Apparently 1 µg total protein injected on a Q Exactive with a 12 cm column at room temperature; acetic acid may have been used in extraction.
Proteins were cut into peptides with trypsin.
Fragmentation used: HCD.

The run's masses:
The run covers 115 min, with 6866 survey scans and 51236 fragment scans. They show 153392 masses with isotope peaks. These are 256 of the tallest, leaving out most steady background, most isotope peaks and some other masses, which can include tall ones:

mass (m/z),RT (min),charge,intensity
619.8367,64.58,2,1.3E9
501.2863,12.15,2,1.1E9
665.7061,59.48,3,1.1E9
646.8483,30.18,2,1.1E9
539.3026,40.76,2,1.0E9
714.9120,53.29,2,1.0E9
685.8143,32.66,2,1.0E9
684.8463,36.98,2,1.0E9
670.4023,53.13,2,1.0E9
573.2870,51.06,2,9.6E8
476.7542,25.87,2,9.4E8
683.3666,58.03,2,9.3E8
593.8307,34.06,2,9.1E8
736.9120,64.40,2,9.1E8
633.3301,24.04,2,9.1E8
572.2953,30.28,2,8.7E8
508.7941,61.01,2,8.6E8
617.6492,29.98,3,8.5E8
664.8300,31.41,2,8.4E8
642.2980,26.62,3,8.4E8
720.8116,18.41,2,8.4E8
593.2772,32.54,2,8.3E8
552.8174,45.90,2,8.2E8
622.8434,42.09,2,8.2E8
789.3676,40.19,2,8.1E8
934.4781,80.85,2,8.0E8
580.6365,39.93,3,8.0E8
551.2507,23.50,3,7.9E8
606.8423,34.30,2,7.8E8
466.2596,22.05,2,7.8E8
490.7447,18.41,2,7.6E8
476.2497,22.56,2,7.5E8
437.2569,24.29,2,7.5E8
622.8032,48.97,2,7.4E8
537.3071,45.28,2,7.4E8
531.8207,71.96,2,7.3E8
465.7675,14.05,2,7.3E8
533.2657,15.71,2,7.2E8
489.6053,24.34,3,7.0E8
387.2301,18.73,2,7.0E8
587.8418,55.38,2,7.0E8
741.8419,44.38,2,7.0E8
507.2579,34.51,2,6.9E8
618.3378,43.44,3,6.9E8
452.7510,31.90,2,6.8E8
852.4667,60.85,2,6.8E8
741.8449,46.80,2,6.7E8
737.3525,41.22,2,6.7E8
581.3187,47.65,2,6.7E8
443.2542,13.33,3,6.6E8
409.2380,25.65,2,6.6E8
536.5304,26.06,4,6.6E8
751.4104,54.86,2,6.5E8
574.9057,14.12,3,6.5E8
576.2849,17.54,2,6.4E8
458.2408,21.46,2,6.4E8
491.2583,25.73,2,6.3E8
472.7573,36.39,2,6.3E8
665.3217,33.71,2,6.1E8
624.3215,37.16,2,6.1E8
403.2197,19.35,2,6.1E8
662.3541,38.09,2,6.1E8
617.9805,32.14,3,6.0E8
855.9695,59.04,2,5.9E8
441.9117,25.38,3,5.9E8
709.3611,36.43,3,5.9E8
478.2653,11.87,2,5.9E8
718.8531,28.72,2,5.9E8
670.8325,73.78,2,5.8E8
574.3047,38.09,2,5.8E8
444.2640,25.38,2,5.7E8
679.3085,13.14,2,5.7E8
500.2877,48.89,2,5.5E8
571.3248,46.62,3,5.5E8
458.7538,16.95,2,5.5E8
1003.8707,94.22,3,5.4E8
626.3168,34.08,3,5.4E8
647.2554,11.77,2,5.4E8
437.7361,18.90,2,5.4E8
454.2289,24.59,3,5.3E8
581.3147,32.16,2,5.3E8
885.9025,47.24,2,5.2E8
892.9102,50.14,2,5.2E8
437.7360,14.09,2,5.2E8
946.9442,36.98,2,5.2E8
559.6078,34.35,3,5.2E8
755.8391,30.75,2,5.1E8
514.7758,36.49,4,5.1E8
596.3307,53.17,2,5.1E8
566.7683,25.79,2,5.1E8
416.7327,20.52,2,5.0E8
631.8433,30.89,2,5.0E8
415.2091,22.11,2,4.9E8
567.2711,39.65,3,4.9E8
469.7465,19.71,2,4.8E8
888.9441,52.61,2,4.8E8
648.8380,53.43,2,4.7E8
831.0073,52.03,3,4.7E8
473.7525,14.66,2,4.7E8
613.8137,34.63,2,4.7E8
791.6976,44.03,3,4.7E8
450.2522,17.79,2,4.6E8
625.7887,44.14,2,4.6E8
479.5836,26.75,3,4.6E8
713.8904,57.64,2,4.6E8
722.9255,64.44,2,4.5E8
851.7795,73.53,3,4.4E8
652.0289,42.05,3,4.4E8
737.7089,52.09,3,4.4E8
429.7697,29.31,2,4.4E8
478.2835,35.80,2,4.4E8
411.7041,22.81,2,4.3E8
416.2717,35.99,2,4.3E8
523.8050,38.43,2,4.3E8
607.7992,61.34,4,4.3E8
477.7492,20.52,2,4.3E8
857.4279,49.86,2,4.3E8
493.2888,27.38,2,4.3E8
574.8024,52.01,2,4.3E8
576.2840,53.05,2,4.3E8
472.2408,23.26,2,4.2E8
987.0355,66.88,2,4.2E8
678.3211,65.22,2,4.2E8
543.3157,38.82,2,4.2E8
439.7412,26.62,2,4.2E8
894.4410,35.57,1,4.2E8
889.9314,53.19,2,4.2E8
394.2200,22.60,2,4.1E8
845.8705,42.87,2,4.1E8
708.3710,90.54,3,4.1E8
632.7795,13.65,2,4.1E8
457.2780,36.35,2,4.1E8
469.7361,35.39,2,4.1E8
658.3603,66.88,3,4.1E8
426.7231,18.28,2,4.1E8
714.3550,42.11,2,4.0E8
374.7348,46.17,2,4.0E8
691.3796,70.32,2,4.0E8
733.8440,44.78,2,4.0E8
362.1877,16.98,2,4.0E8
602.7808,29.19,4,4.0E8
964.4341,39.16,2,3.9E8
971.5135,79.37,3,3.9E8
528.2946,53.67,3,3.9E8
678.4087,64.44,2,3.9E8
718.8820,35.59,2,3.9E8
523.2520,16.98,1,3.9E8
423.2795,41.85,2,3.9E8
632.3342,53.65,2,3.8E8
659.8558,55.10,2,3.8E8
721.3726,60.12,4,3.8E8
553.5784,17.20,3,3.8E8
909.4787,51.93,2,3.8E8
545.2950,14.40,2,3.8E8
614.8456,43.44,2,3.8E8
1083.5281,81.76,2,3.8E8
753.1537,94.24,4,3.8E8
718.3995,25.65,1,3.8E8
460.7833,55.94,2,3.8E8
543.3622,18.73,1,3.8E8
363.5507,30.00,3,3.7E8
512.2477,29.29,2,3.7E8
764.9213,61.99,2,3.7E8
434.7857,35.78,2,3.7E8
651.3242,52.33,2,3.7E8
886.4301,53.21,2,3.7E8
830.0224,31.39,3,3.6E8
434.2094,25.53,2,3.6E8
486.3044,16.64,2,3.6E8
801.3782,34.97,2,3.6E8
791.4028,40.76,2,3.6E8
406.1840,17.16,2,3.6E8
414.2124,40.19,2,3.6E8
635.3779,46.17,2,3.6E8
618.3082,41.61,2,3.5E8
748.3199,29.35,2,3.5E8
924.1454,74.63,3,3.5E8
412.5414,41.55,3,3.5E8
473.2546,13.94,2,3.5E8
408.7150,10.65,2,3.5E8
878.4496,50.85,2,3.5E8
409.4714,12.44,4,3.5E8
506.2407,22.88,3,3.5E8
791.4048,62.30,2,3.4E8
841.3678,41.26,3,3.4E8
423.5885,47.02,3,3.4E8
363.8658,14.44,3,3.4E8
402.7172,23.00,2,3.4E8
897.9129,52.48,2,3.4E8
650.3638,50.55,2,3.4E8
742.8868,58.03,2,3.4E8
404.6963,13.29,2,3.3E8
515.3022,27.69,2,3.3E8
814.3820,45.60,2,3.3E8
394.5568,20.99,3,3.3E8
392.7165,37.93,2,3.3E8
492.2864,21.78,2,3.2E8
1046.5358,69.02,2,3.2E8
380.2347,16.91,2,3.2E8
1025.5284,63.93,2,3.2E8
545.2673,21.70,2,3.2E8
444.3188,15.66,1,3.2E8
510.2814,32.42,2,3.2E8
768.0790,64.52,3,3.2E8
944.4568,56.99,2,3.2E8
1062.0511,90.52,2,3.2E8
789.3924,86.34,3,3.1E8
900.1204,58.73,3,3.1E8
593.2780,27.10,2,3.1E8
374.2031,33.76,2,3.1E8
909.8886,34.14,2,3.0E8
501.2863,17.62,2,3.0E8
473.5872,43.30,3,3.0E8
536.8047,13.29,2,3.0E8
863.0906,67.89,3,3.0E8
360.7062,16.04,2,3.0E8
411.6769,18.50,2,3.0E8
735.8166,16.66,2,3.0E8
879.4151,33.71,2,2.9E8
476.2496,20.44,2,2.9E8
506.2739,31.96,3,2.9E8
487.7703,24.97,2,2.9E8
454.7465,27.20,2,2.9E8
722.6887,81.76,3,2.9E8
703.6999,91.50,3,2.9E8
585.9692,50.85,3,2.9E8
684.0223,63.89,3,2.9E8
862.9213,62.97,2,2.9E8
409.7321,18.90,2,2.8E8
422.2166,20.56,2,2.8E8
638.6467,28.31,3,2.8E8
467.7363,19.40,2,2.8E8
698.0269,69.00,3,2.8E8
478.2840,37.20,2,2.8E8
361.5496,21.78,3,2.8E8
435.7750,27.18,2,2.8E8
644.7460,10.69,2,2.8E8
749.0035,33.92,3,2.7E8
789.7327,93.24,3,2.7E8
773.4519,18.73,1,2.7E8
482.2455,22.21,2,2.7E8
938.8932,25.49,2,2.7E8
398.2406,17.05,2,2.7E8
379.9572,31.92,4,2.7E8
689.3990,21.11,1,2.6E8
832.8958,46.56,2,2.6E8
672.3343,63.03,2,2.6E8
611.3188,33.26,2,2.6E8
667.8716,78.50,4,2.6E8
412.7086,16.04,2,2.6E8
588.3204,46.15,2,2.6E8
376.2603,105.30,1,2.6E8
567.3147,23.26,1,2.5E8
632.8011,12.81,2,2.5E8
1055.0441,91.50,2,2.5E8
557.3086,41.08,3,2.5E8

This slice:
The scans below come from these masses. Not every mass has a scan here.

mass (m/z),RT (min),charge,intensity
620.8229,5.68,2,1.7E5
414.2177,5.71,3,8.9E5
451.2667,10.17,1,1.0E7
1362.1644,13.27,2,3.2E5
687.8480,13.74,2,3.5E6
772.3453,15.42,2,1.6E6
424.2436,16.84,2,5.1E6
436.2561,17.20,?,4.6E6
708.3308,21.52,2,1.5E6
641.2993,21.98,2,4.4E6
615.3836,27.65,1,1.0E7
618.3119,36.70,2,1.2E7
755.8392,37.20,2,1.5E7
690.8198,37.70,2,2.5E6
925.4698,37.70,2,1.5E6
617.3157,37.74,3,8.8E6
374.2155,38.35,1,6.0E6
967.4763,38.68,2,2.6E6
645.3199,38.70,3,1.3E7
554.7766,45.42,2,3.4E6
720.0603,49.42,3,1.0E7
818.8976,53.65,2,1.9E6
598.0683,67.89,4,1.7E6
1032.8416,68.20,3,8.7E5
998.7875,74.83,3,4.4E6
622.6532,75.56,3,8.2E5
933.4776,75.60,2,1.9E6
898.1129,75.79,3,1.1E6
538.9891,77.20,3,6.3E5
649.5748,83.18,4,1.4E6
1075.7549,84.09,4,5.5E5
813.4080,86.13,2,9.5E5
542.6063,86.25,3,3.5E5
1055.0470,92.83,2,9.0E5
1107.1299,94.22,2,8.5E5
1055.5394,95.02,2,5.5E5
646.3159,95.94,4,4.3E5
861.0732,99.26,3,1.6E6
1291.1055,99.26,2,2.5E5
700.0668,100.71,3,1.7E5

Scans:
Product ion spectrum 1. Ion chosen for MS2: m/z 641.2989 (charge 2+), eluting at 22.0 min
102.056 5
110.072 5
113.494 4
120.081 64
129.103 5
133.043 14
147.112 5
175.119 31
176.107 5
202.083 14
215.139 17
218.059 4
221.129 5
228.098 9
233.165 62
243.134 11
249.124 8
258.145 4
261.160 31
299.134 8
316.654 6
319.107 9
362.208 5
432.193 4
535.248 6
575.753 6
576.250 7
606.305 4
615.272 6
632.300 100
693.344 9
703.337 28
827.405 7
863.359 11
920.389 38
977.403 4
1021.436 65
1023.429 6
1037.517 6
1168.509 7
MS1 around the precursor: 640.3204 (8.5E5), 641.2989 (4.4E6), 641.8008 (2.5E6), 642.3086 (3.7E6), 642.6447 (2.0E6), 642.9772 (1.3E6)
Peak assignments: {"175.119": "y1", "535.248": "y5", "632.300": "y6", "316.654": "y6(2+)", "703.337": "y7", "920.389": "y9", "1021.436": "y10", "1168.509": "y11", "261.160": "b2", "362.208": "b3", "615.272": "y6-NH3", "575.753": "y11-H2O(2+)", "233.165": "a2", "218.059": "internal GC[+57.0215]", "221.129": "internal FT-CO", "249.124": "internal FT", "319.107": "internal TGC[+57.0215]", "120.081": "imm(F)", "133.043": "imm(C(cam))", "576.250": "y11-H2O(2+) isotope"}
Proposed sequence: IFTGC[+57.0215]APGSTDR
Assignment confidence: high

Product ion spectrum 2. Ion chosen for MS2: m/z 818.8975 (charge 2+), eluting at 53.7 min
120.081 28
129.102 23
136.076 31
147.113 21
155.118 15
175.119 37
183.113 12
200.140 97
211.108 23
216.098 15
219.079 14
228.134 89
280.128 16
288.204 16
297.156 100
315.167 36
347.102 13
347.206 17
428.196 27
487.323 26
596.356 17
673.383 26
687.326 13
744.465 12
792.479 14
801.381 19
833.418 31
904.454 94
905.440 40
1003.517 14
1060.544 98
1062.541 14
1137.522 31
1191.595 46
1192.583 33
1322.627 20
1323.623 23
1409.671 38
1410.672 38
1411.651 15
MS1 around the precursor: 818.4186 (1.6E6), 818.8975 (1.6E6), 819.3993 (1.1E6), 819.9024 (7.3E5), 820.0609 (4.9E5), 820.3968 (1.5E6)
Peak assignments: {"147.113": "y1", "487.323": "y5", "673.383": "y7", "833.418": "y8", "904.454": "y9", "1003.517": "y10", "1060.544": "y11", "1191.595": "y12", "1322.627": "y13", "228.134": "b2", "315.167": "b3", "129.102": "y1-H2O", "211.108": "b2-NH3", "297.156": "b3-H2O", "428.196": "b4-H2O", "200.140": "a2", "219.079": "internal SM", "347.102": "internal C[+57.0215]GE", "1323.623": "y13 isotope"}
Proposed sequence: NLSMMGVAC[+57.0215]GEGGLIK
Assignment confidence: high

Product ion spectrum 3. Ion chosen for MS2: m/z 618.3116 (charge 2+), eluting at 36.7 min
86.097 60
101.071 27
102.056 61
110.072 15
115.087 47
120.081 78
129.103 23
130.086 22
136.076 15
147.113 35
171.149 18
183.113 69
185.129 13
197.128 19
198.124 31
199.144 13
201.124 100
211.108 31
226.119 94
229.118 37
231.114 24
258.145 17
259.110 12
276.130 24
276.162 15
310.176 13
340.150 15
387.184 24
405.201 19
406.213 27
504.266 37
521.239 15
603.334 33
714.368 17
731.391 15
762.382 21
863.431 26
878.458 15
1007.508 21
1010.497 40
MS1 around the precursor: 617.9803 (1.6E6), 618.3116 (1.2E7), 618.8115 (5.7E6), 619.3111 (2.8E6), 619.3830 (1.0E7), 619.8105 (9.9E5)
Peak assignments: {"147.113": "y1", "405.201": "y3", "504.266": "y4", "603.334": "y5", "731.391": "y6", "878.458": "y7", "1007.508": "y8", "229.118": "b2", "129.103": "y1-H2O", "130.086": "y1-NH3", "258.145": "y2-H2O", "387.184": "y3-H2O", "714.368": "y6-NH3", "211.108": "b2-H2O", "340.150": "b3-H2O", "102.056": "a1", "201.124": "a2", "171.149": "internal VV-CO", "199.144": "internal VV", "101.071": "imm(Q)", "120.081": "imm(F)"}
Proposed sequence: EVEFQVVEEK
Assignment confidence: high

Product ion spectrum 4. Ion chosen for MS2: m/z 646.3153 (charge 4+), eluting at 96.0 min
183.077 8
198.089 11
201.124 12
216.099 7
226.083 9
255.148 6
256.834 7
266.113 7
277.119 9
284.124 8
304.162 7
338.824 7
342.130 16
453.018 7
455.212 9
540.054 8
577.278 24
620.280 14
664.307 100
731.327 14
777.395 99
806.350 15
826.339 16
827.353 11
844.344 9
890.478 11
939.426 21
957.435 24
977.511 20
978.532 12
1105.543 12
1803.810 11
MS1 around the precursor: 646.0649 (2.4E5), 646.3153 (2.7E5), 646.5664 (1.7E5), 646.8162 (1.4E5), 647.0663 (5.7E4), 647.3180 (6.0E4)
Peak assignments: {"304.162": "y2", "577.278": "y4", "664.307": "y5", "777.395": "y6", "890.478": "y7", "977.511": "y8", "844.344": "b7", "957.435": "b8", "226.083": "b2-H2O", "826.339": "b7-H2O", "939.426": "b8-H2O", "216.099": "a2", "201.124": "internal SI", "277.119": "internal FE", "342.130": "internal PDE", "455.212": "internal PDEL", "731.327": "internal PDELFE"}
Proposed sequence: ENMKPDELFEATAQSILSC[+57.0215]LER as its M+1 isotope
Assignment confidence: fairly high

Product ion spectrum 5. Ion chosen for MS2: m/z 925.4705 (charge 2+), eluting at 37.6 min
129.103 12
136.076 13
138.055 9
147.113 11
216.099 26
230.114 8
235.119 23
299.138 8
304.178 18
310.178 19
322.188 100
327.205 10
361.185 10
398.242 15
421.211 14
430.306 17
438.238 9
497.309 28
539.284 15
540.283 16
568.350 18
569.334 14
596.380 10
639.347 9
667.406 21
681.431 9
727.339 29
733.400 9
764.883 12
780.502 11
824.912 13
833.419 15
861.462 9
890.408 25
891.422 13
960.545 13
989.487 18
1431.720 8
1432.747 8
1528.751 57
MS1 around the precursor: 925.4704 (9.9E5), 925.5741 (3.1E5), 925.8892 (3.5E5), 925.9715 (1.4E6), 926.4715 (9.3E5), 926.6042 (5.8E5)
Peak assignments: {"147.113": "y1", "310.178": "y2", "438.238": "y3", "539.284": "y4", "727.339": "y6", "890.408": "y7", "989.487": "y8", "1431.720": "y12", "1528.751": "y13", "764.883": "y13(2+)", "833.419": "y14(2+)", "322.188": "b3", "733.400": "b7", "861.462": "b8", "960.545": "b9", "129.103": "y1-H2O", "421.211": "y3-NH3", "824.912": "y14-NH3(2+)", "304.178": "b3-H2O", "230.114": "internal TQ", "235.119": "internal HP", "299.138": "internal PSN", "540.283": "internal PSNLQ", "639.347": "internal PSNLQV", "136.076": "imm(Y)"}
Proposed sequence: LAHPSNLQVYGMTQYK
Assignment confidence: high

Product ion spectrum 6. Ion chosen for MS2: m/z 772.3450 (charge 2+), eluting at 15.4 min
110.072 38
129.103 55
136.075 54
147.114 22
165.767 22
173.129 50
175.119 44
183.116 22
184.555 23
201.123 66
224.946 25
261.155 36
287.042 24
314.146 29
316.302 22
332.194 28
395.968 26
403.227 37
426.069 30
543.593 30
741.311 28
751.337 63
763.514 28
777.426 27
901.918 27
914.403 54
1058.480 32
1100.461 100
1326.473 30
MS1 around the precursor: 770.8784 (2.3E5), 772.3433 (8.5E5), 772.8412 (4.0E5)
Peak assignments: {"147.114": "y1", "261.155": "y2", "332.194": "y3", "403.227": "y4", "751.337": "y7", "914.403": "y8", "1100.461": "y10", "201.123": "b2", "129.103": "y1-H2O", "183.116": "b2-H2O", "173.129": "a2", "136.075": "imm(Y)"}
Proposed sequence: LSDQGEYSC[+57.0215]TAANK
Assignment confidence: fairly high

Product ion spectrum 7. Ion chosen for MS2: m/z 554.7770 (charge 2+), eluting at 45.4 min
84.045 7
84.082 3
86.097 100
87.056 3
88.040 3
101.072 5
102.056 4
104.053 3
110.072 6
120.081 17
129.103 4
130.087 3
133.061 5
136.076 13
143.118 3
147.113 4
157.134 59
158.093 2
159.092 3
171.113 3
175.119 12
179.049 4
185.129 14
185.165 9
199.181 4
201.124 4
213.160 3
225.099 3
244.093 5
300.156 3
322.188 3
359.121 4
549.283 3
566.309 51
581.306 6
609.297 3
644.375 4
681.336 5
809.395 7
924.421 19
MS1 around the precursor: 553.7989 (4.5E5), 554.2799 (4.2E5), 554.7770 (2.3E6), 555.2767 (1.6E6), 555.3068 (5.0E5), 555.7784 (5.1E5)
Peak assignments: {"175.119": "y1", "322.188": "y2", "566.309": "y4", "681.336": "y5", "809.395": "y6", "924.421": "y7", "185.129": "b2", "300.156": "b3", "158.093": "y1-NH3", "549.283": "y4-NH3", "157.134": "a2", "244.093": "internal DQ", "359.121": "internal DQD", "84.045": "imm(Q-NH3)", "86.097": "imm(L/I)", "88.040": "imm(D)", "101.072": "imm(Q)", "120.081": "imm(F)"}
Proposed sequence: AIDQDPFFR
Assignment confidence: high

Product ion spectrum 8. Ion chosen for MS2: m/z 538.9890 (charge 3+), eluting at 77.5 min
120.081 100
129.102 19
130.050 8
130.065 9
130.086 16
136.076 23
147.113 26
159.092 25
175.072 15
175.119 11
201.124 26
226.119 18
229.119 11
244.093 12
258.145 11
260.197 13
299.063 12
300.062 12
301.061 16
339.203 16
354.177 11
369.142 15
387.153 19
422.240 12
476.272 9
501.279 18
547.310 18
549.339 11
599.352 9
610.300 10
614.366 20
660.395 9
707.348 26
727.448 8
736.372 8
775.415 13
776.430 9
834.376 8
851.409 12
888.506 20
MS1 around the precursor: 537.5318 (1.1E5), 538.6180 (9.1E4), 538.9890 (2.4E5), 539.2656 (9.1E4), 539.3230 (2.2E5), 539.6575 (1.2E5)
Peak assignments: {"147.113": "y1", "260.197": "y2", "476.272": "y4", "547.310": "y5", "660.395": "y6", "775.415": "y7", "888.506": "y8", "501.279": "b4", "614.366": "b5", "727.448": "b6", "129.102": "y1-H2O", "130.086": "y1-NH3", "201.124": "internal LD-CO", "226.119": "internal PQ", "229.119": "internal LD", "339.203": "internal PQL", "120.081": "imm(F)"}
Proposed sequence: KFPQLILDLATDLK
Assignment confidence: high

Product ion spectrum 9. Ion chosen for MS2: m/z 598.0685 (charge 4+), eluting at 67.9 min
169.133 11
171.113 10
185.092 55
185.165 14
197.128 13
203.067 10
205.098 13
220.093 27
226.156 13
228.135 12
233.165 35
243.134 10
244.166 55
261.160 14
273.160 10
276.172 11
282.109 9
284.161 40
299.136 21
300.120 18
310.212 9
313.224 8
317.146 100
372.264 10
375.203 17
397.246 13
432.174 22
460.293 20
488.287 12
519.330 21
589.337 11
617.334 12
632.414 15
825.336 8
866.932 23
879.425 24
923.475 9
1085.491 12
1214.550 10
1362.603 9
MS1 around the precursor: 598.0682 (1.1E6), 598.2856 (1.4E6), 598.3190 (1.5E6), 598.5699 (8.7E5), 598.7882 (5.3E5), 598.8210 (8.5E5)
Peak assignments: {"244.166": "y2", "372.264": "y3", "519.330": "y4", "632.414": "y5", "866.932": "y15(2+)", "923.475": "y16(2+)", "185.092": "b2", "284.161": "b3", "397.246": "b4", "879.425": "b16(2+)", "226.156": "y2-H2O", "617.334": "b12-H2O(2+)", "310.212": "internal PVI"}
Proposed sequence: SPVIFIGTGEHIDDFEIFKPK
Assignment confidence: fairly high
Probable second peptide in the scan: FGLGLEFDPSN, 2+, precursor 598.29. Ions: b2 205.098, y2 220.093, y3 317.146, b4 375.203, y4 432.174, b5 488.287

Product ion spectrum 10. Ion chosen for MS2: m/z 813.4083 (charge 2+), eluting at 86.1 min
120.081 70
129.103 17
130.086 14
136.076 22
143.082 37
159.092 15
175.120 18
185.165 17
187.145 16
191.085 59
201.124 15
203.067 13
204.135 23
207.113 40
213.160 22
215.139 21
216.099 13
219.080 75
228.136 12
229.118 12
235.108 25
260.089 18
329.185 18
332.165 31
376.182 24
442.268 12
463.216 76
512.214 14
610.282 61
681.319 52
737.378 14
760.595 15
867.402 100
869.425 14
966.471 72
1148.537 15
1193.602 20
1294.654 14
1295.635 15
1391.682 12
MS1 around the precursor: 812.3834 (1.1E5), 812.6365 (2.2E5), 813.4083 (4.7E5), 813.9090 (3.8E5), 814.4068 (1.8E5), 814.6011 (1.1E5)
Peak assignments: {"204.135": "y2", "376.182": "y4", "463.216": "y5", "610.282": "y6", "681.319": "y7", "867.402": "y8", "966.471": "y9", "1193.602": "y11", "1294.654": "y12", "219.080": "b2", "332.165": "b3", "129.103": "y1-H2O", "130.086": "y1-NH3", "191.085": "a2", "185.165": "internal LV-CO", "187.145": "internal LT-CO", "207.113": "internal FS-CO", "213.160": "internal LV", "215.139": "internal LT", "216.099": "internal TN", "228.136": "internal NL", "235.108": "internal FS", "260.089": "internal SGD", "329.185": "internal LTN", "442.268": "internal LTNL", "120.081": "imm(F)", "159.092": "imm(W)"}
Proposed sequence: SMLTNLVWAFSGDGK
Assignment confidence: high

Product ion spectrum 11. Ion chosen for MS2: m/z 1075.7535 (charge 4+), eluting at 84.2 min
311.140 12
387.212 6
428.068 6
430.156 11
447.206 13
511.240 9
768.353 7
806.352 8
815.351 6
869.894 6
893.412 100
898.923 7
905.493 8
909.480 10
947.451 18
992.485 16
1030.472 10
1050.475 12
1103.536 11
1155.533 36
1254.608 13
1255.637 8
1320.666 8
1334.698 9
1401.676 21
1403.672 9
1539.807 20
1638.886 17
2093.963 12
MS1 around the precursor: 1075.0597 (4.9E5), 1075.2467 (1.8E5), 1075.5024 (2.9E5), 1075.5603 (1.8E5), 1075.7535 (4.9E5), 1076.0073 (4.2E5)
Peak assignments: {"893.412": "y7", "447.206": "y7(2+)", "992.485": "y8", "1155.533": "y9", "1254.608": "y10", "1401.676": "y11", "430.156": "b4", "947.451": "b8", "768.353": "b14(2+)", "2093.963": "b19"}
Proposed sequence: NADELFTRPDFSAASDIGWPDSFNSGVFVYVPNNETYR as its M+2 isotope
Assignment confidence: low

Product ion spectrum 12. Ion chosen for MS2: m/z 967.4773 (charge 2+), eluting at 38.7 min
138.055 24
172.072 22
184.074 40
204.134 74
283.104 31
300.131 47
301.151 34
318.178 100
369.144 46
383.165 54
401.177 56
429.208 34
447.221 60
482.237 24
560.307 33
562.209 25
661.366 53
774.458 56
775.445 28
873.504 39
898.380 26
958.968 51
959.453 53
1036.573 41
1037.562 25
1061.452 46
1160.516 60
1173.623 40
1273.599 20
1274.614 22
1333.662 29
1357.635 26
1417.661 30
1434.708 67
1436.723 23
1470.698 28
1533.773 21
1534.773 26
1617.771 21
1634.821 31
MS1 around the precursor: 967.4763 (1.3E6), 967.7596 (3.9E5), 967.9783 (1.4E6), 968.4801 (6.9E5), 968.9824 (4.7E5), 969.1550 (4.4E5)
Peak assignments: {"204.134": "y2", "318.178": "y3", "447.221": "y4", "560.307": "y5", "873.504": "y8", "1036.573": "y9", "1173.623": "y10", "1333.662": "y11", "1434.708": "y12", "1533.773": "y13", "1634.821": "y14", "172.072": "b2", "300.131": "b3", "401.177": "b4", "898.380": "b8", "1061.452": "b9", "1160.516": "b10", "1273.599": "b11", "301.151": "y3-NH3", "429.208": "y4-H2O", "283.104": "b3-NH3", "383.165": "b4-H2O", "482.237": "b5-H2O", "1357.635": "b12-NH3", "1470.698": "b13-NH3", "958.968": "p-NH3(2+)", "562.209": "internal TC[+57.0215]HY", "1534.773": "y13 isotope"}
Proposed sequence: NGQTVTC[+57.0215]HYVLTLENGK
Assignment confidence: high

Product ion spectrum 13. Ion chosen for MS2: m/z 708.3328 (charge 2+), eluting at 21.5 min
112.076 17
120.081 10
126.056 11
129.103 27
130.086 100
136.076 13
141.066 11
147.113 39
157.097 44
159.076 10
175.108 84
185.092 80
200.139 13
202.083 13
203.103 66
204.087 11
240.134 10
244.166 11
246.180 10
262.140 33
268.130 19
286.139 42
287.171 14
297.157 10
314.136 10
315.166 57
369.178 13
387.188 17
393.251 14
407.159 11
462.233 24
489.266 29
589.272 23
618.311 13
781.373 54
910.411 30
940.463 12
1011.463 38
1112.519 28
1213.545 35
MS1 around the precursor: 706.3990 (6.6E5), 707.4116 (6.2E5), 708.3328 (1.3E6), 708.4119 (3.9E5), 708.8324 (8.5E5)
Peak assignments: {"147.113": "y1", "262.140": "y2", "489.266": "y4", "618.311": "y5", "781.373": "y6", "910.411": "y7", "1011.463": "y8", "1112.519": "y9", "1213.545": "y10", "203.103": "b2", "129.103": "y1-H2O", "130.086": "y1-NH3", "185.092": "b2-H2O", "286.139": "b3-H2O", "387.188": "b4-H2O", "175.108": "a2", "407.159": "internal YEN", "136.076": "imm(Y)"}
Proposed sequence: TTTTTEYENIDK
Assignment confidence: high

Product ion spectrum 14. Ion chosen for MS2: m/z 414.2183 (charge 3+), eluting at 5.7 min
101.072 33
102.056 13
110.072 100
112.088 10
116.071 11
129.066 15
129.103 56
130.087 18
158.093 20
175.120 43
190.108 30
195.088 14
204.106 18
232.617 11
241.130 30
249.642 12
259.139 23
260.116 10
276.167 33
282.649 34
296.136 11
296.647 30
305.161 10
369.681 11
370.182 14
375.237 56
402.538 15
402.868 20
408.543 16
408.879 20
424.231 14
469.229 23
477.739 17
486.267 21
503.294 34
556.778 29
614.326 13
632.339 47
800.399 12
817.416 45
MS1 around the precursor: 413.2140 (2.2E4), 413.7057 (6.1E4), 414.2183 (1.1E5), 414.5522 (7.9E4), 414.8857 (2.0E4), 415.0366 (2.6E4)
Peak assignments: {"175.120": "y1", "276.167": "y2", "375.237": "y3", "503.294": "y4", "632.339": "y5", "817.416": "y7", "477.739": "y8(2+)", "556.778": "y10(2+)", "424.231": "b4", "241.130": "b5(2+)", "305.161": "b6(2+)", "369.681": "b7(2+)", "158.093": "y1-NH3", "259.139": "y2-NH3", "486.267": "y4-NH3", "614.326": "y5-H2O", "800.399": "y7-NH3", "469.229": "y8-NH3(2+)", "204.106": "b4-NH3(2+)", "232.617": "b5-NH3(2+)", "296.647": "b6-NH3(2+)", "408.543": "p-NH3(3+)", "195.088": "internal HG", "296.136": "internal GTH", "101.072": "imm(Q)", "102.056": "imm(E)", "110.072": "imm(H)", "112.088": "imm(R-NH3)", "408.879": "p-NH3(3+) isotope"}
Proposed sequence: KGTHGQEQVTR
Assignment confidence: high

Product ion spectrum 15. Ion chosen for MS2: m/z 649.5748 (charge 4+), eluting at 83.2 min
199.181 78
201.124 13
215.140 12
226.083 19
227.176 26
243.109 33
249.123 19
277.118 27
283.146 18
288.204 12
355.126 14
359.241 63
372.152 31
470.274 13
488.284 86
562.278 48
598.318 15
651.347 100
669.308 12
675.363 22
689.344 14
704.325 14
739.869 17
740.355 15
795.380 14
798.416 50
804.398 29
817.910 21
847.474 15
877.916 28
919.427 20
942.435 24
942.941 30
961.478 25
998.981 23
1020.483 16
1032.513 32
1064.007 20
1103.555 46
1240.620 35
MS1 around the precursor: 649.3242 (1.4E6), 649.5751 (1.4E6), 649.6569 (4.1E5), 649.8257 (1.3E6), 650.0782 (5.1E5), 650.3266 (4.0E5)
Peak assignments: -
Proposed sequence: unassigned
Some peaks fit a peptide that may have been co-isolated: LLNQELEFETHHAAYFYEAIR, 4+, precursor 649.32. Ions: b2 227.176, y2 288.204, y3 359.241, y4 488.284, b5 598.318, y5 651.347, y6 798.416, y7 961.478, y8 1032.513, y9 1103.555

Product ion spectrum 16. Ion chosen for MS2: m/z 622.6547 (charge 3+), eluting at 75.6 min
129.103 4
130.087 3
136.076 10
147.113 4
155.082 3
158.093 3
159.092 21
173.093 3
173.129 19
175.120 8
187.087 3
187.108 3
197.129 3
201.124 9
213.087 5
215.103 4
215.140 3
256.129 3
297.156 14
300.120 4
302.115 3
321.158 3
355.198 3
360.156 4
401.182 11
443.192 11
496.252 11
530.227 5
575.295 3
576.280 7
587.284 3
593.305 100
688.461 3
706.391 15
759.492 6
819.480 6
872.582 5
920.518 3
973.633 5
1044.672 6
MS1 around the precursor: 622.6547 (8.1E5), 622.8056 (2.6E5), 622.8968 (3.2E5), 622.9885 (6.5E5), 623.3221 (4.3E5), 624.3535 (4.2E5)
Peak assignments: {"175.120": "y1", "496.252": "y4", "593.305": "y5", "297.156": "y5(2+)", "706.391": "y6", "819.480": "y7", "920.518": "y8", "215.103": "b2", "401.182": "b3", "587.284": "b5", "158.093": "y1-NH3", "321.158": "y2-NH3", "575.295": "y5-H2O", "576.280": "y5-NH3", "187.108": "a2", "155.082": "internal PG", "197.129": "internal TL-H2O", "213.087": "internal PD", "215.140": "internal TL", "256.129": "internal PGT", "300.120": "internal SPD", "302.115": "internal DW", "360.156": "internal PDF", "136.076": "imm(Y)", "159.092": "imm(W)"}
Proposed sequence: VDWVSPDFTLIPGTYR
Assignment confidence: high
Probable second peptide in the scan: SIATLAITTLLK, 2+, precursor 622.90. Ions: y1 147.113, b2 201.124, y6 688.461, y8 872.582, y9 973.633, y10 1044.672

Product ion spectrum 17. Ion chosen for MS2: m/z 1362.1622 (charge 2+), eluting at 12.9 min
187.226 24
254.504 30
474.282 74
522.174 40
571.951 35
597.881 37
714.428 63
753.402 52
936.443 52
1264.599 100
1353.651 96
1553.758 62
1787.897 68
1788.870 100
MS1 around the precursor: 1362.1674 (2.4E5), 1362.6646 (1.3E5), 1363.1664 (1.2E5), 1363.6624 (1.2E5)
Peak assignments: {"753.402": "y7", "1553.758": "y15", "1787.897": "y17"}
Proposed sequence: GVAMNPVEHPHGGGNHQHIGHPSTVR as its M+1 isotope
Assignment confidence: low

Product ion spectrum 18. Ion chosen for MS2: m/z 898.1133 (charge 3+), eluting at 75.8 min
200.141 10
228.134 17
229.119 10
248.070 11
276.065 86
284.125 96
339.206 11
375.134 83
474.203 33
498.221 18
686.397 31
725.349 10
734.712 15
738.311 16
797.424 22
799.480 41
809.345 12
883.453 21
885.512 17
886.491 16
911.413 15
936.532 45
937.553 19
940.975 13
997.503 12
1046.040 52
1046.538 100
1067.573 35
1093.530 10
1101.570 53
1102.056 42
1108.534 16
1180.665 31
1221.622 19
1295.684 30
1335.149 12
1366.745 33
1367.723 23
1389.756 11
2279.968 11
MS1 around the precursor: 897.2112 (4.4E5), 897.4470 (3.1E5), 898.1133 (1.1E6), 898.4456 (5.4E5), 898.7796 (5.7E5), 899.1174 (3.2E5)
Peak assignments: {"686.397": "y6", "799.480": "y7", "936.532": "y8", "1067.573": "y9", "1180.665": "y10", "1295.684": "y11", "1366.745": "y12", "797.424": "y14(2+)", "883.453": "y16(2+)", "940.975": "y17(2+)", "997.503": "y18(2+)", "1046.040": "y19(2+)", "276.065": "b2", "375.134": "b3", "474.203": "b4", "1101.570": "y20-NH3(2+)", "248.070": "a2", "200.141": "internal VQ-CO", "228.134": "internal VQ", "229.119": "internal ID", "339.206": "internal QPI", "498.221": "internal PIDGD", "1046.538": "y19(2+) isotope"}
Proposed sequence: DC[+57.0215]VVQPIDGDNLADIMHINGINIR
Assignment confidence: high

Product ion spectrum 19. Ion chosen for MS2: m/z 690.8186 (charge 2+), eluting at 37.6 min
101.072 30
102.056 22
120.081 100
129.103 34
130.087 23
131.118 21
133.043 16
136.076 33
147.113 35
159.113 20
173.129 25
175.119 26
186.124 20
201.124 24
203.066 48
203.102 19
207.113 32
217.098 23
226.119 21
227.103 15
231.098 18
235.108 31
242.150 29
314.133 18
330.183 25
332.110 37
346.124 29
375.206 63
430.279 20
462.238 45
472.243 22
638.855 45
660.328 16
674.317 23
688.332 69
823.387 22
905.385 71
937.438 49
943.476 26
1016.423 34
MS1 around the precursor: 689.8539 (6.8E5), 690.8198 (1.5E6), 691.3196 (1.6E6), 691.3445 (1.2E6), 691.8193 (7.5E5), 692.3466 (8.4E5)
Peak assignments: {"147.113": "y1", "375.206": "y3", "462.238": "y4", "688.332": "y6", "905.385": "y8", "235.108": "b2", "129.103": "y1-H2O", "130.087": "y1-NH3", "1016.423": "y9-NH3", "217.098": "b2-H2O", "330.183": "b3-H2O", "207.113": "a2", "173.129": "internal SL-CO", "201.124": "internal SL", "227.103": "internal PE", "242.150": "internal LQ", "314.133": "internal PES", "101.072": "imm(Q)", "102.056": "imm(E)", "120.081": "imm(F)", "133.043": "imm(C(cam))"}
Proposed sequence: FSLQGC[+57.0215]PESPMK
Assignment confidence: high

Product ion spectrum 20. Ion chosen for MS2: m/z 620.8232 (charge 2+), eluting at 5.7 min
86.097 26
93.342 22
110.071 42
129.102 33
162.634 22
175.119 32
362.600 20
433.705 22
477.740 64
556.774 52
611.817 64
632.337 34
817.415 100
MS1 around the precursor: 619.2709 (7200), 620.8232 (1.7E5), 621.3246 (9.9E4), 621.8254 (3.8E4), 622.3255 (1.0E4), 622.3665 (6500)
Same neutral mass as scan 14, at another charge and at about the same time. Shared peaks include scan 14's y1, y5, y7, y8(2+) and y10(2+).
Peak assignments: {"175.119": "y1", "632.337": "y5", "817.415": "y7", "477.740": "y8(2+)", "556.774": "y10(2+)", "433.705": "b8(2+)", "611.817": "p-H2O(2+)", "110.071": "imm(H)"}
Proposed sequence: KGTHGQEQVTR
Assignment confidence: high

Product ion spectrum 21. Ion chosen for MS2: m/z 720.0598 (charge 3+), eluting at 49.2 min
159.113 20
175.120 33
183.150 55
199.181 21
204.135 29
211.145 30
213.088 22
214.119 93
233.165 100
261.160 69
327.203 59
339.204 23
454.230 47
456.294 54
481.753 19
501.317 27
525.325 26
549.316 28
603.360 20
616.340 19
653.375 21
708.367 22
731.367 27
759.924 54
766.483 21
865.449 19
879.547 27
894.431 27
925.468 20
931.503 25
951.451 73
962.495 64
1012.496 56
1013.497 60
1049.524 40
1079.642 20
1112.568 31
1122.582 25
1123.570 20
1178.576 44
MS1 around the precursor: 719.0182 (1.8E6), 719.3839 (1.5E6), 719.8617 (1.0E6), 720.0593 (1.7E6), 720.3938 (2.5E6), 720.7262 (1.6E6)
Peak assignments: {"653.375": "y5", "879.547": "y7", "759.924": "y13(2+)", "159.113": "a2"}
Proposed sequence: VSPLQDPSQQAQLLQHLQK
Assignment confidence: low

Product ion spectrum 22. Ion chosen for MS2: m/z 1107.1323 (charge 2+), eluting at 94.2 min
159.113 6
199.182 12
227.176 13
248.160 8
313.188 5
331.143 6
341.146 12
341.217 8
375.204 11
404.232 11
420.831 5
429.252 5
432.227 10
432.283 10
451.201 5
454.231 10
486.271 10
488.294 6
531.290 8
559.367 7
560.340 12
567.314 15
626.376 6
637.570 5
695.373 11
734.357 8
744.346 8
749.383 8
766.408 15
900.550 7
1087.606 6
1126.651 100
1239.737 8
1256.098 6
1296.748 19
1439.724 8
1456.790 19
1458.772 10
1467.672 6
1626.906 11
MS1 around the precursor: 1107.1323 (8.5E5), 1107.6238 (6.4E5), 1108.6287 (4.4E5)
Peak assignments: {"248.160": "y2", "432.283": "y4", "560.340": "y5", "900.550": "y8", "1126.651": "y10", "1239.737": "y11", "1296.748": "y12", "1456.790": "y13", "1626.906": "y15", "227.176": "b2", "1087.606": "b11", "626.376": "b7-H2O", "199.182": "a2", "313.188": "internal IQA", "331.143": "internal GLC[+57.0215]", "341.146": "internal PEN", "341.217": "internal NLI", "375.204": "internal GFGL", "454.231": "internal IPEN", "567.314": "internal PENLI", "695.373": "internal PENLIQ"}
Proposed sequence: LLVGGFGLC[+57.0215]GIPENLIQAITK
Assignment confidence: fairly high

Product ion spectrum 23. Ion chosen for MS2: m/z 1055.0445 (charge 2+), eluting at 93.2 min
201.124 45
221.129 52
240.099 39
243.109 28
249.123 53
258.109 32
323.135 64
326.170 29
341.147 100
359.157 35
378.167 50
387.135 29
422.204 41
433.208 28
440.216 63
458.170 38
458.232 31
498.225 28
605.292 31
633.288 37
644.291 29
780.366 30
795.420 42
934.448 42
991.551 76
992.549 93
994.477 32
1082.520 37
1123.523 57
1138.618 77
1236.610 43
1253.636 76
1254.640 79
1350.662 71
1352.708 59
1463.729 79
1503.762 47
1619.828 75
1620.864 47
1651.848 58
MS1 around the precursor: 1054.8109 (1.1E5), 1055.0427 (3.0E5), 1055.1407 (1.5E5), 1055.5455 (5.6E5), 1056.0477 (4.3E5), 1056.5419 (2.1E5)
Peak assignments: {"795.420": "y7", "991.551": "y9", "1138.618": "y10", "1253.636": "y11", "1352.708": "y12", "1651.848": "y15", "258.109": "b2", "359.157": "b3", "458.232": "b4", "644.291": "b6", "1236.610": "y11-NH3", "240.099": "b2-H2O", "341.147": "b3-H2O", "440.216": "b4-H2O", "992.549": "y9 isotope", "1254.640": "y11 isotope"}
Proposed sequence: EQTVADLVDFPVSFVESVK
Assignment confidence: high

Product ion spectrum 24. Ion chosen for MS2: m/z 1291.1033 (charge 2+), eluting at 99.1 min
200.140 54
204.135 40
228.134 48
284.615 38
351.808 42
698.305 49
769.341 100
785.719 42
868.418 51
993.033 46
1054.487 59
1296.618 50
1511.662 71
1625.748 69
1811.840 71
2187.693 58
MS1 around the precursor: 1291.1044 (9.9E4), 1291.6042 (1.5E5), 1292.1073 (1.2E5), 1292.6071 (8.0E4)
Peak assignments: {"204.135": "y2", "698.305": "y6", "769.341": "y7", "868.418": "y8", "1511.662": "y14", "228.134": "b2", "200.140": "a2"}
Proposed sequence: NIEDVEAWLSELEGQVASEDYGK
Assignment confidence: fairly high

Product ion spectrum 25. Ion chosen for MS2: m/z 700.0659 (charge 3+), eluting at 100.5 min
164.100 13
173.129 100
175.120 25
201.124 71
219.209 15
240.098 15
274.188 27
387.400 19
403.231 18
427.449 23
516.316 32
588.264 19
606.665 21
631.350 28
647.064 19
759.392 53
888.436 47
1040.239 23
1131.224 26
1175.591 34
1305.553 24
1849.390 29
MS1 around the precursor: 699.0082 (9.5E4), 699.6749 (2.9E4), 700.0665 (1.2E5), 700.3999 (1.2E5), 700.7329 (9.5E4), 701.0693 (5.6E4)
Peak assignments: {"175.120": "y1", "274.188": "y2", "403.231": "y3", "516.316": "y4", "888.436": "y7", "1175.591": "y10", "201.124": "b2", "173.129": "a2"}
Proposed sequence: SIILALQALSSLEQDIEVR
Assignment confidence: high

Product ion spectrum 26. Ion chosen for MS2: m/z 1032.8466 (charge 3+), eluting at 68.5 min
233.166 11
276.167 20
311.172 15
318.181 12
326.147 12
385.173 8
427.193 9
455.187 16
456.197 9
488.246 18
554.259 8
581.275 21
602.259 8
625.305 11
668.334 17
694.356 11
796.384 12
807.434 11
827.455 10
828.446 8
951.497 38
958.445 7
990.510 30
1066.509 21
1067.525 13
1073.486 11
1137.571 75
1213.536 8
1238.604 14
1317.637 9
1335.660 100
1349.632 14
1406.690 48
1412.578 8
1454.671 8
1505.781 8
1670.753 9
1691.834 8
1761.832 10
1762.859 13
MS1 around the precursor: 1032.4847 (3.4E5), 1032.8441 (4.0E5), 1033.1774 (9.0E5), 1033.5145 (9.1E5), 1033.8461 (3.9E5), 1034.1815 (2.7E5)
Peak assignments: {"581.275": "y5", "694.356": "y6", "807.434": "y7", "951.497": "y9", "1066.509": "y10", "1238.604": "y12", "1335.660": "y13", "668.334": "y13(2+)", "1406.690": "y14", "1505.781": "y15", "318.181": "b3", "827.455": "b8", "990.510": "b9", "1137.571": "b10", "796.384": "b14(2+)", "1761.832": "b16", "1317.637": "y13-H2O", "233.166": "a2", "326.147": "internal STH", "385.173": "internal PTAD", "455.187": "internal PNNE", "554.259": "internal PNNEV"}
Proposed sequence: FLGLSTHAYFPNNEVAPTADGSLISTMSR
Assignment confidence: fairly high

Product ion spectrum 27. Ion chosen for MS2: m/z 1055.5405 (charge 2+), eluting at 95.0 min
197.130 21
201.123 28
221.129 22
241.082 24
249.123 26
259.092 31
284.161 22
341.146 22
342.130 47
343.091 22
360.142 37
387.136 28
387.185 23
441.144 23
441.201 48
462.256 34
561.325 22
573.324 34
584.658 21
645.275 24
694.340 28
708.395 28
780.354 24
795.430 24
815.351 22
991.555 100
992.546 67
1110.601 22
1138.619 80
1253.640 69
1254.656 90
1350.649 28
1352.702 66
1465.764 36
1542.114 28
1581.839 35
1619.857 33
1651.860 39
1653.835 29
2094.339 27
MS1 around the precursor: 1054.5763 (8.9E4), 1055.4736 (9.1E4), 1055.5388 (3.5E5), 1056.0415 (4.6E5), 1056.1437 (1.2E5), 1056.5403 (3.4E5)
Compared with scan 23, the neutral mass is about 0.99 Da heavier. Shared peaks include scan 23's y7, y9, y10, y11, y12 and y15. Shifted by that mass: that scan's b3 to 360.142, b6 to 645.275.
Peak assignments: {"462.256": "y4", "561.325": "y5", "708.395": "y6", "795.430": "y7", "991.555": "y9", "1138.619": "y10", "1253.640": "y11", "1352.702": "y12", "1651.860": "y15", "259.092": "b2", "360.142": "b3", "645.275": "b6", "241.082": "b2-H2O", "342.130": "b3-H2O", "441.201": "b4-H2O", "197.130": "internal PV", "201.123": "internal TV", "284.161": "internal PVS", "387.185": "internal TVAD"}
Proposed sequence: EQ[+0.9840]TVADLVDFPVSFVESVK
Assignment confidence: fairly high

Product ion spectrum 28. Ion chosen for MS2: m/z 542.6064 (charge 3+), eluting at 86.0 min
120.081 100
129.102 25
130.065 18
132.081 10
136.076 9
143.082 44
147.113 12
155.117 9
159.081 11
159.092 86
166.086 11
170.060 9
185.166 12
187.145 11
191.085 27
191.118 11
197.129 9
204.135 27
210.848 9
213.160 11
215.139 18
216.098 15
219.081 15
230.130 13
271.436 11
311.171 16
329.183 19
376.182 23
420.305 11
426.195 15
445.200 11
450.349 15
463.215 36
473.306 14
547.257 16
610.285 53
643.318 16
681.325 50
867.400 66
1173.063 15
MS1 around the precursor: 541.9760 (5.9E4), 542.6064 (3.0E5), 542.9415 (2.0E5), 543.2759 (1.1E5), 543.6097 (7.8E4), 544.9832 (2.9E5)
The same neutral mass as scan 10, in a different charge state and at about the same time. Shared peaks include that scan's b2, y2, y4, y5, y6, y7 and y8.
Peak assignments: {"147.113": "y1", "204.135": "y2", "376.182": "y4", "463.215": "y5", "610.285": "y6", "681.325": "y7", "867.400": "y8", "219.081": "b2", "547.257": "b5", "129.102": "y1-H2O", "445.200": "y5-H2O", "643.318": "b6-NH3", "191.085": "a2", "185.166": "internal LV-CO", "187.145": "internal LT-CO", "197.129": "internal LT-H2O", "213.160": "internal LV", "215.139": "internal LT", "216.098": "internal TN", "311.171": "internal LTN-H2O", "329.183": "internal LTN", "120.081": "imm(F)", "159.092": "imm(W)"}
Proposed sequence: SMLTNLVWAFSGDGK
Assignment confidence: high

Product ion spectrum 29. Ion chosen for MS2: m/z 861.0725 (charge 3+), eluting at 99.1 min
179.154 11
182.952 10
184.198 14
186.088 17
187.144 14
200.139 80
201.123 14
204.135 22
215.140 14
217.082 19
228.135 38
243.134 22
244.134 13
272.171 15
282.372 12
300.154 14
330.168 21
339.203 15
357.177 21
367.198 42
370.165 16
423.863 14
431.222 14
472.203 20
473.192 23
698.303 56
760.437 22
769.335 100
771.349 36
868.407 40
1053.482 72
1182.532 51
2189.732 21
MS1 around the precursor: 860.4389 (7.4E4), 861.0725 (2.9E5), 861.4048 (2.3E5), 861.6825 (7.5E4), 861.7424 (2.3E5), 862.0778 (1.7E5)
The same neutral mass as scan 24, in a different charge state and at about the same time. The peaks in common include that scan's b2, y2, y6, y7 and y8.
Peak assignments: {"204.135": "y2", "367.198": "y3", "698.303": "y6", "769.335": "y7", "868.407": "y8", "1053.482": "y10", "1182.532": "y11", "228.135": "b2", "357.177": "b3", "472.203": "b4", "771.349": "b7", "200.139": "a2", "186.088": "internal GQ", "201.123": "internal LS", "215.140": "internal IE-CO", "217.082": "internal SE", "243.134": "internal IE", "300.154": "internal VEA", "330.168": "internal LSE", "473.192": "internal EDVE"}
Proposed sequence: NIEDVEAWLSELEGQVASEDYGK
Assignment confidence: high

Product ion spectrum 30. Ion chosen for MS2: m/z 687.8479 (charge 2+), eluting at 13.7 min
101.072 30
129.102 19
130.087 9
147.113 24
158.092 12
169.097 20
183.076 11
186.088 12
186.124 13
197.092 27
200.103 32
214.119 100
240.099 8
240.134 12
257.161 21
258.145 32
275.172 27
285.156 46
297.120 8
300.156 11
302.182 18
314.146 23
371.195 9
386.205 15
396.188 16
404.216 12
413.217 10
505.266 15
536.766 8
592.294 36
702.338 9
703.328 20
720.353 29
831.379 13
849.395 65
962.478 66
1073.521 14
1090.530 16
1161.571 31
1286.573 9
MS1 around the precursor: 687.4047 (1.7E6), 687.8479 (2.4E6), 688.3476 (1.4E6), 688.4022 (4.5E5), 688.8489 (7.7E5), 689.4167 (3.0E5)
Peak assignments: {"147.113": "y1", "275.172": "y2", "404.216": "y3", "505.266": "y4", "592.294": "y5", "720.353": "y6", "849.395": "y7", "962.478": "y8", "1090.530": "y9", "1161.571": "y10", "214.119": "b2", "285.156": "b3", "413.217": "b4", "129.102": "y1-H2O", "130.087": "y1-NH3", "258.145": "y2-NH3", "386.205": "y3-H2O", "702.338": "y6-H2O", "703.328": "y6-NH3", "831.379": "y7-H2O", "1073.521": "y9-NH3", "536.766": "y9-H2O(2+)", "197.092": "b2-NH3", "396.188": "b4-NH3", "186.124": "a2", "257.161": "a3", "158.092": "internal NA-CO", "186.088": "internal NA", "200.103": "internal AQ", "314.146": "internal NAQ", "371.195": "internal QLE", "101.072": "imm(Q)"}
Proposed sequence: VNAQLEQSTEQK
Assignment confidence: high

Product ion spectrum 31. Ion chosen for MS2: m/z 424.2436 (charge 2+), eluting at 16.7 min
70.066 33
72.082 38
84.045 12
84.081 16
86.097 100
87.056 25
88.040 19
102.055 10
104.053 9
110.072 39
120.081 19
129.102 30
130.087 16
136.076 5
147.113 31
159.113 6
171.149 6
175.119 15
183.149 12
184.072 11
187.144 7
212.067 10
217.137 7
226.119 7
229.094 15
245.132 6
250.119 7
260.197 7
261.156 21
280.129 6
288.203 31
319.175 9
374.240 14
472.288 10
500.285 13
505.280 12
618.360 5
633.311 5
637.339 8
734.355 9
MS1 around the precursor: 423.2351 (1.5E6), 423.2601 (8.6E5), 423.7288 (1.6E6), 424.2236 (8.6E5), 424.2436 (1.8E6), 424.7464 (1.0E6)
Peak assignments: {"175.119": "y1", "288.203": "y2", "500.285": "y4", "637.339": "y5", "319.175": "y5(2+)", "183.149": "a2", "70.066": "imm(P)", "86.097": "imm(L/I)", "88.040": "imm(D)", "110.072": "imm(H)"}
Proposed sequence: PIHPDIR
Assignment confidence: low

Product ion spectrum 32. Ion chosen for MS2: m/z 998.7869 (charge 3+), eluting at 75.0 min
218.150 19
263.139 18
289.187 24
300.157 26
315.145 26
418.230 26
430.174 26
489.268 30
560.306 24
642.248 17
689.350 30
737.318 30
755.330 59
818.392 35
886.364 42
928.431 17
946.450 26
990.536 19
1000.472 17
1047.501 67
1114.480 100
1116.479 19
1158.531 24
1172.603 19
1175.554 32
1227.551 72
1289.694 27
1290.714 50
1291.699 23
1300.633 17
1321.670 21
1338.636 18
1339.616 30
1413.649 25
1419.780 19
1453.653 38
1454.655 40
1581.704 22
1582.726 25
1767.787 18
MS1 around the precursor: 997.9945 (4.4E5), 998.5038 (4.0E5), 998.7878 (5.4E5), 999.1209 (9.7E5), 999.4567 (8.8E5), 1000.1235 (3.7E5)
Peak assignments: {"218.150": "y2", "289.187": "y3", "418.230": "y4", "489.268": "y5", "560.306": "y6", "689.350": "y7", "818.392": "y8", "946.450": "y9", "1047.501": "y10", "1175.554": "y11", "1338.636": "y12", "1453.653": "y13", "1581.704": "y14", "1767.787": "y15", "642.248": "b6", "755.330": "b7", "886.364": "b8", "1114.480": "b10", "1413.649": "b12", "928.431": "y9-H2O", "1158.531": "y11-NH3", "737.318": "b7-H2O", "315.145": "internal WQ", "430.174": "internal WQD", "1454.655": "y13 isotope"}
Proposed sequence: HSTDNSLMLDIWQDYQTQEEAAEAAK
Assignment confidence: high

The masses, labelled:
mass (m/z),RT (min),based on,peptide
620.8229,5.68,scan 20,KGTHGQEQVTR
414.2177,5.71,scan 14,KGTHGQEQVTR
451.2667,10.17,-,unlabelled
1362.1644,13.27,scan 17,GVAMNPVEHPHGGGNHQHIGHPSTVR as its M+1 isotope (uncertain)
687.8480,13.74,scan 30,VNAQLEQSTEQK
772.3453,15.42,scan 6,LSDQGEYSC[+57.0215]TAANK
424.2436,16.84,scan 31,PIHPDIR (uncertain)
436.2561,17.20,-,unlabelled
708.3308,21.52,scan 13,TTTTTEYENIDK
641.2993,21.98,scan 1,IFTGC[+57.0215]APGSTDR
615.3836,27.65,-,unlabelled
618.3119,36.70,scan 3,EVEFQVVEEK
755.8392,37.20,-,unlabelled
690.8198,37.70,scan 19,FSLQGC[+57.0215]PESPMK
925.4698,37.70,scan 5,LAHPSNLQVYGMTQYK
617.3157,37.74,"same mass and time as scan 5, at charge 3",LAHPSNLQVYGMTQYK
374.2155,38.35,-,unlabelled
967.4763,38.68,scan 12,NGQTVTC[+57.0215]HYVLTLENGK
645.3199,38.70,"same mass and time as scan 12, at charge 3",NGQTVTC[+57.0215]HYVLTLENGK
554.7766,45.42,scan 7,AIDQDPFFR
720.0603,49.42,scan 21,VSPLQDPSQQAQLLQHLQK (uncertain)
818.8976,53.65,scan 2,NLSMMGVAC[+57.0215]GEGGLIK
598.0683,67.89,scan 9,SPVIFIGTGEHIDDFEIFKPK
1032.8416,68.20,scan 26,FLGLSTHAYFPNNEVAPTADGSLISTMSR
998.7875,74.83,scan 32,HSTDNSLMLDIWQDYQTQEEAAEAAK
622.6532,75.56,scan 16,VDWVSPDFTLIPGTYR
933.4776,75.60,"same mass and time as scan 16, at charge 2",VDWVSPDFTLIPGTYR
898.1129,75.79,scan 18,DC[+57.0215]VVQPIDGDNLADIMHINGINIR
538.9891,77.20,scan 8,KFPQLILDLATDLK
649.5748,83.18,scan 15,unlabelled
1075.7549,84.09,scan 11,NADELFTRPDFSAASDIGWPDSFNSGVFVYVPNNETYR as its M+2 isotope (uncertain)
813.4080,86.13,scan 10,SMLTNLVWAFSGDGK
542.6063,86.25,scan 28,SMLTNLVWAFSGDGK
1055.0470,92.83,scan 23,EQTVADLVDFPVSFVESVK
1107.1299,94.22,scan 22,LLVGGFGLC[+57.0215]GIPENLIQAITK
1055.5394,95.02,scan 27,EQ[+0.9840]TVADLVDFPVSFVESVK
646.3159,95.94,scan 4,ENMKPDELFEATAQSILSC[+57.0215]LER as its M+1 isotope
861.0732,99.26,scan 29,NIEDVEAWLSELEGQVASEDYGK
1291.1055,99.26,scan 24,NIEDVEAWLSELEGQVASEDYGK
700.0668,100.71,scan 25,SIILALQALSSLEQDIEVR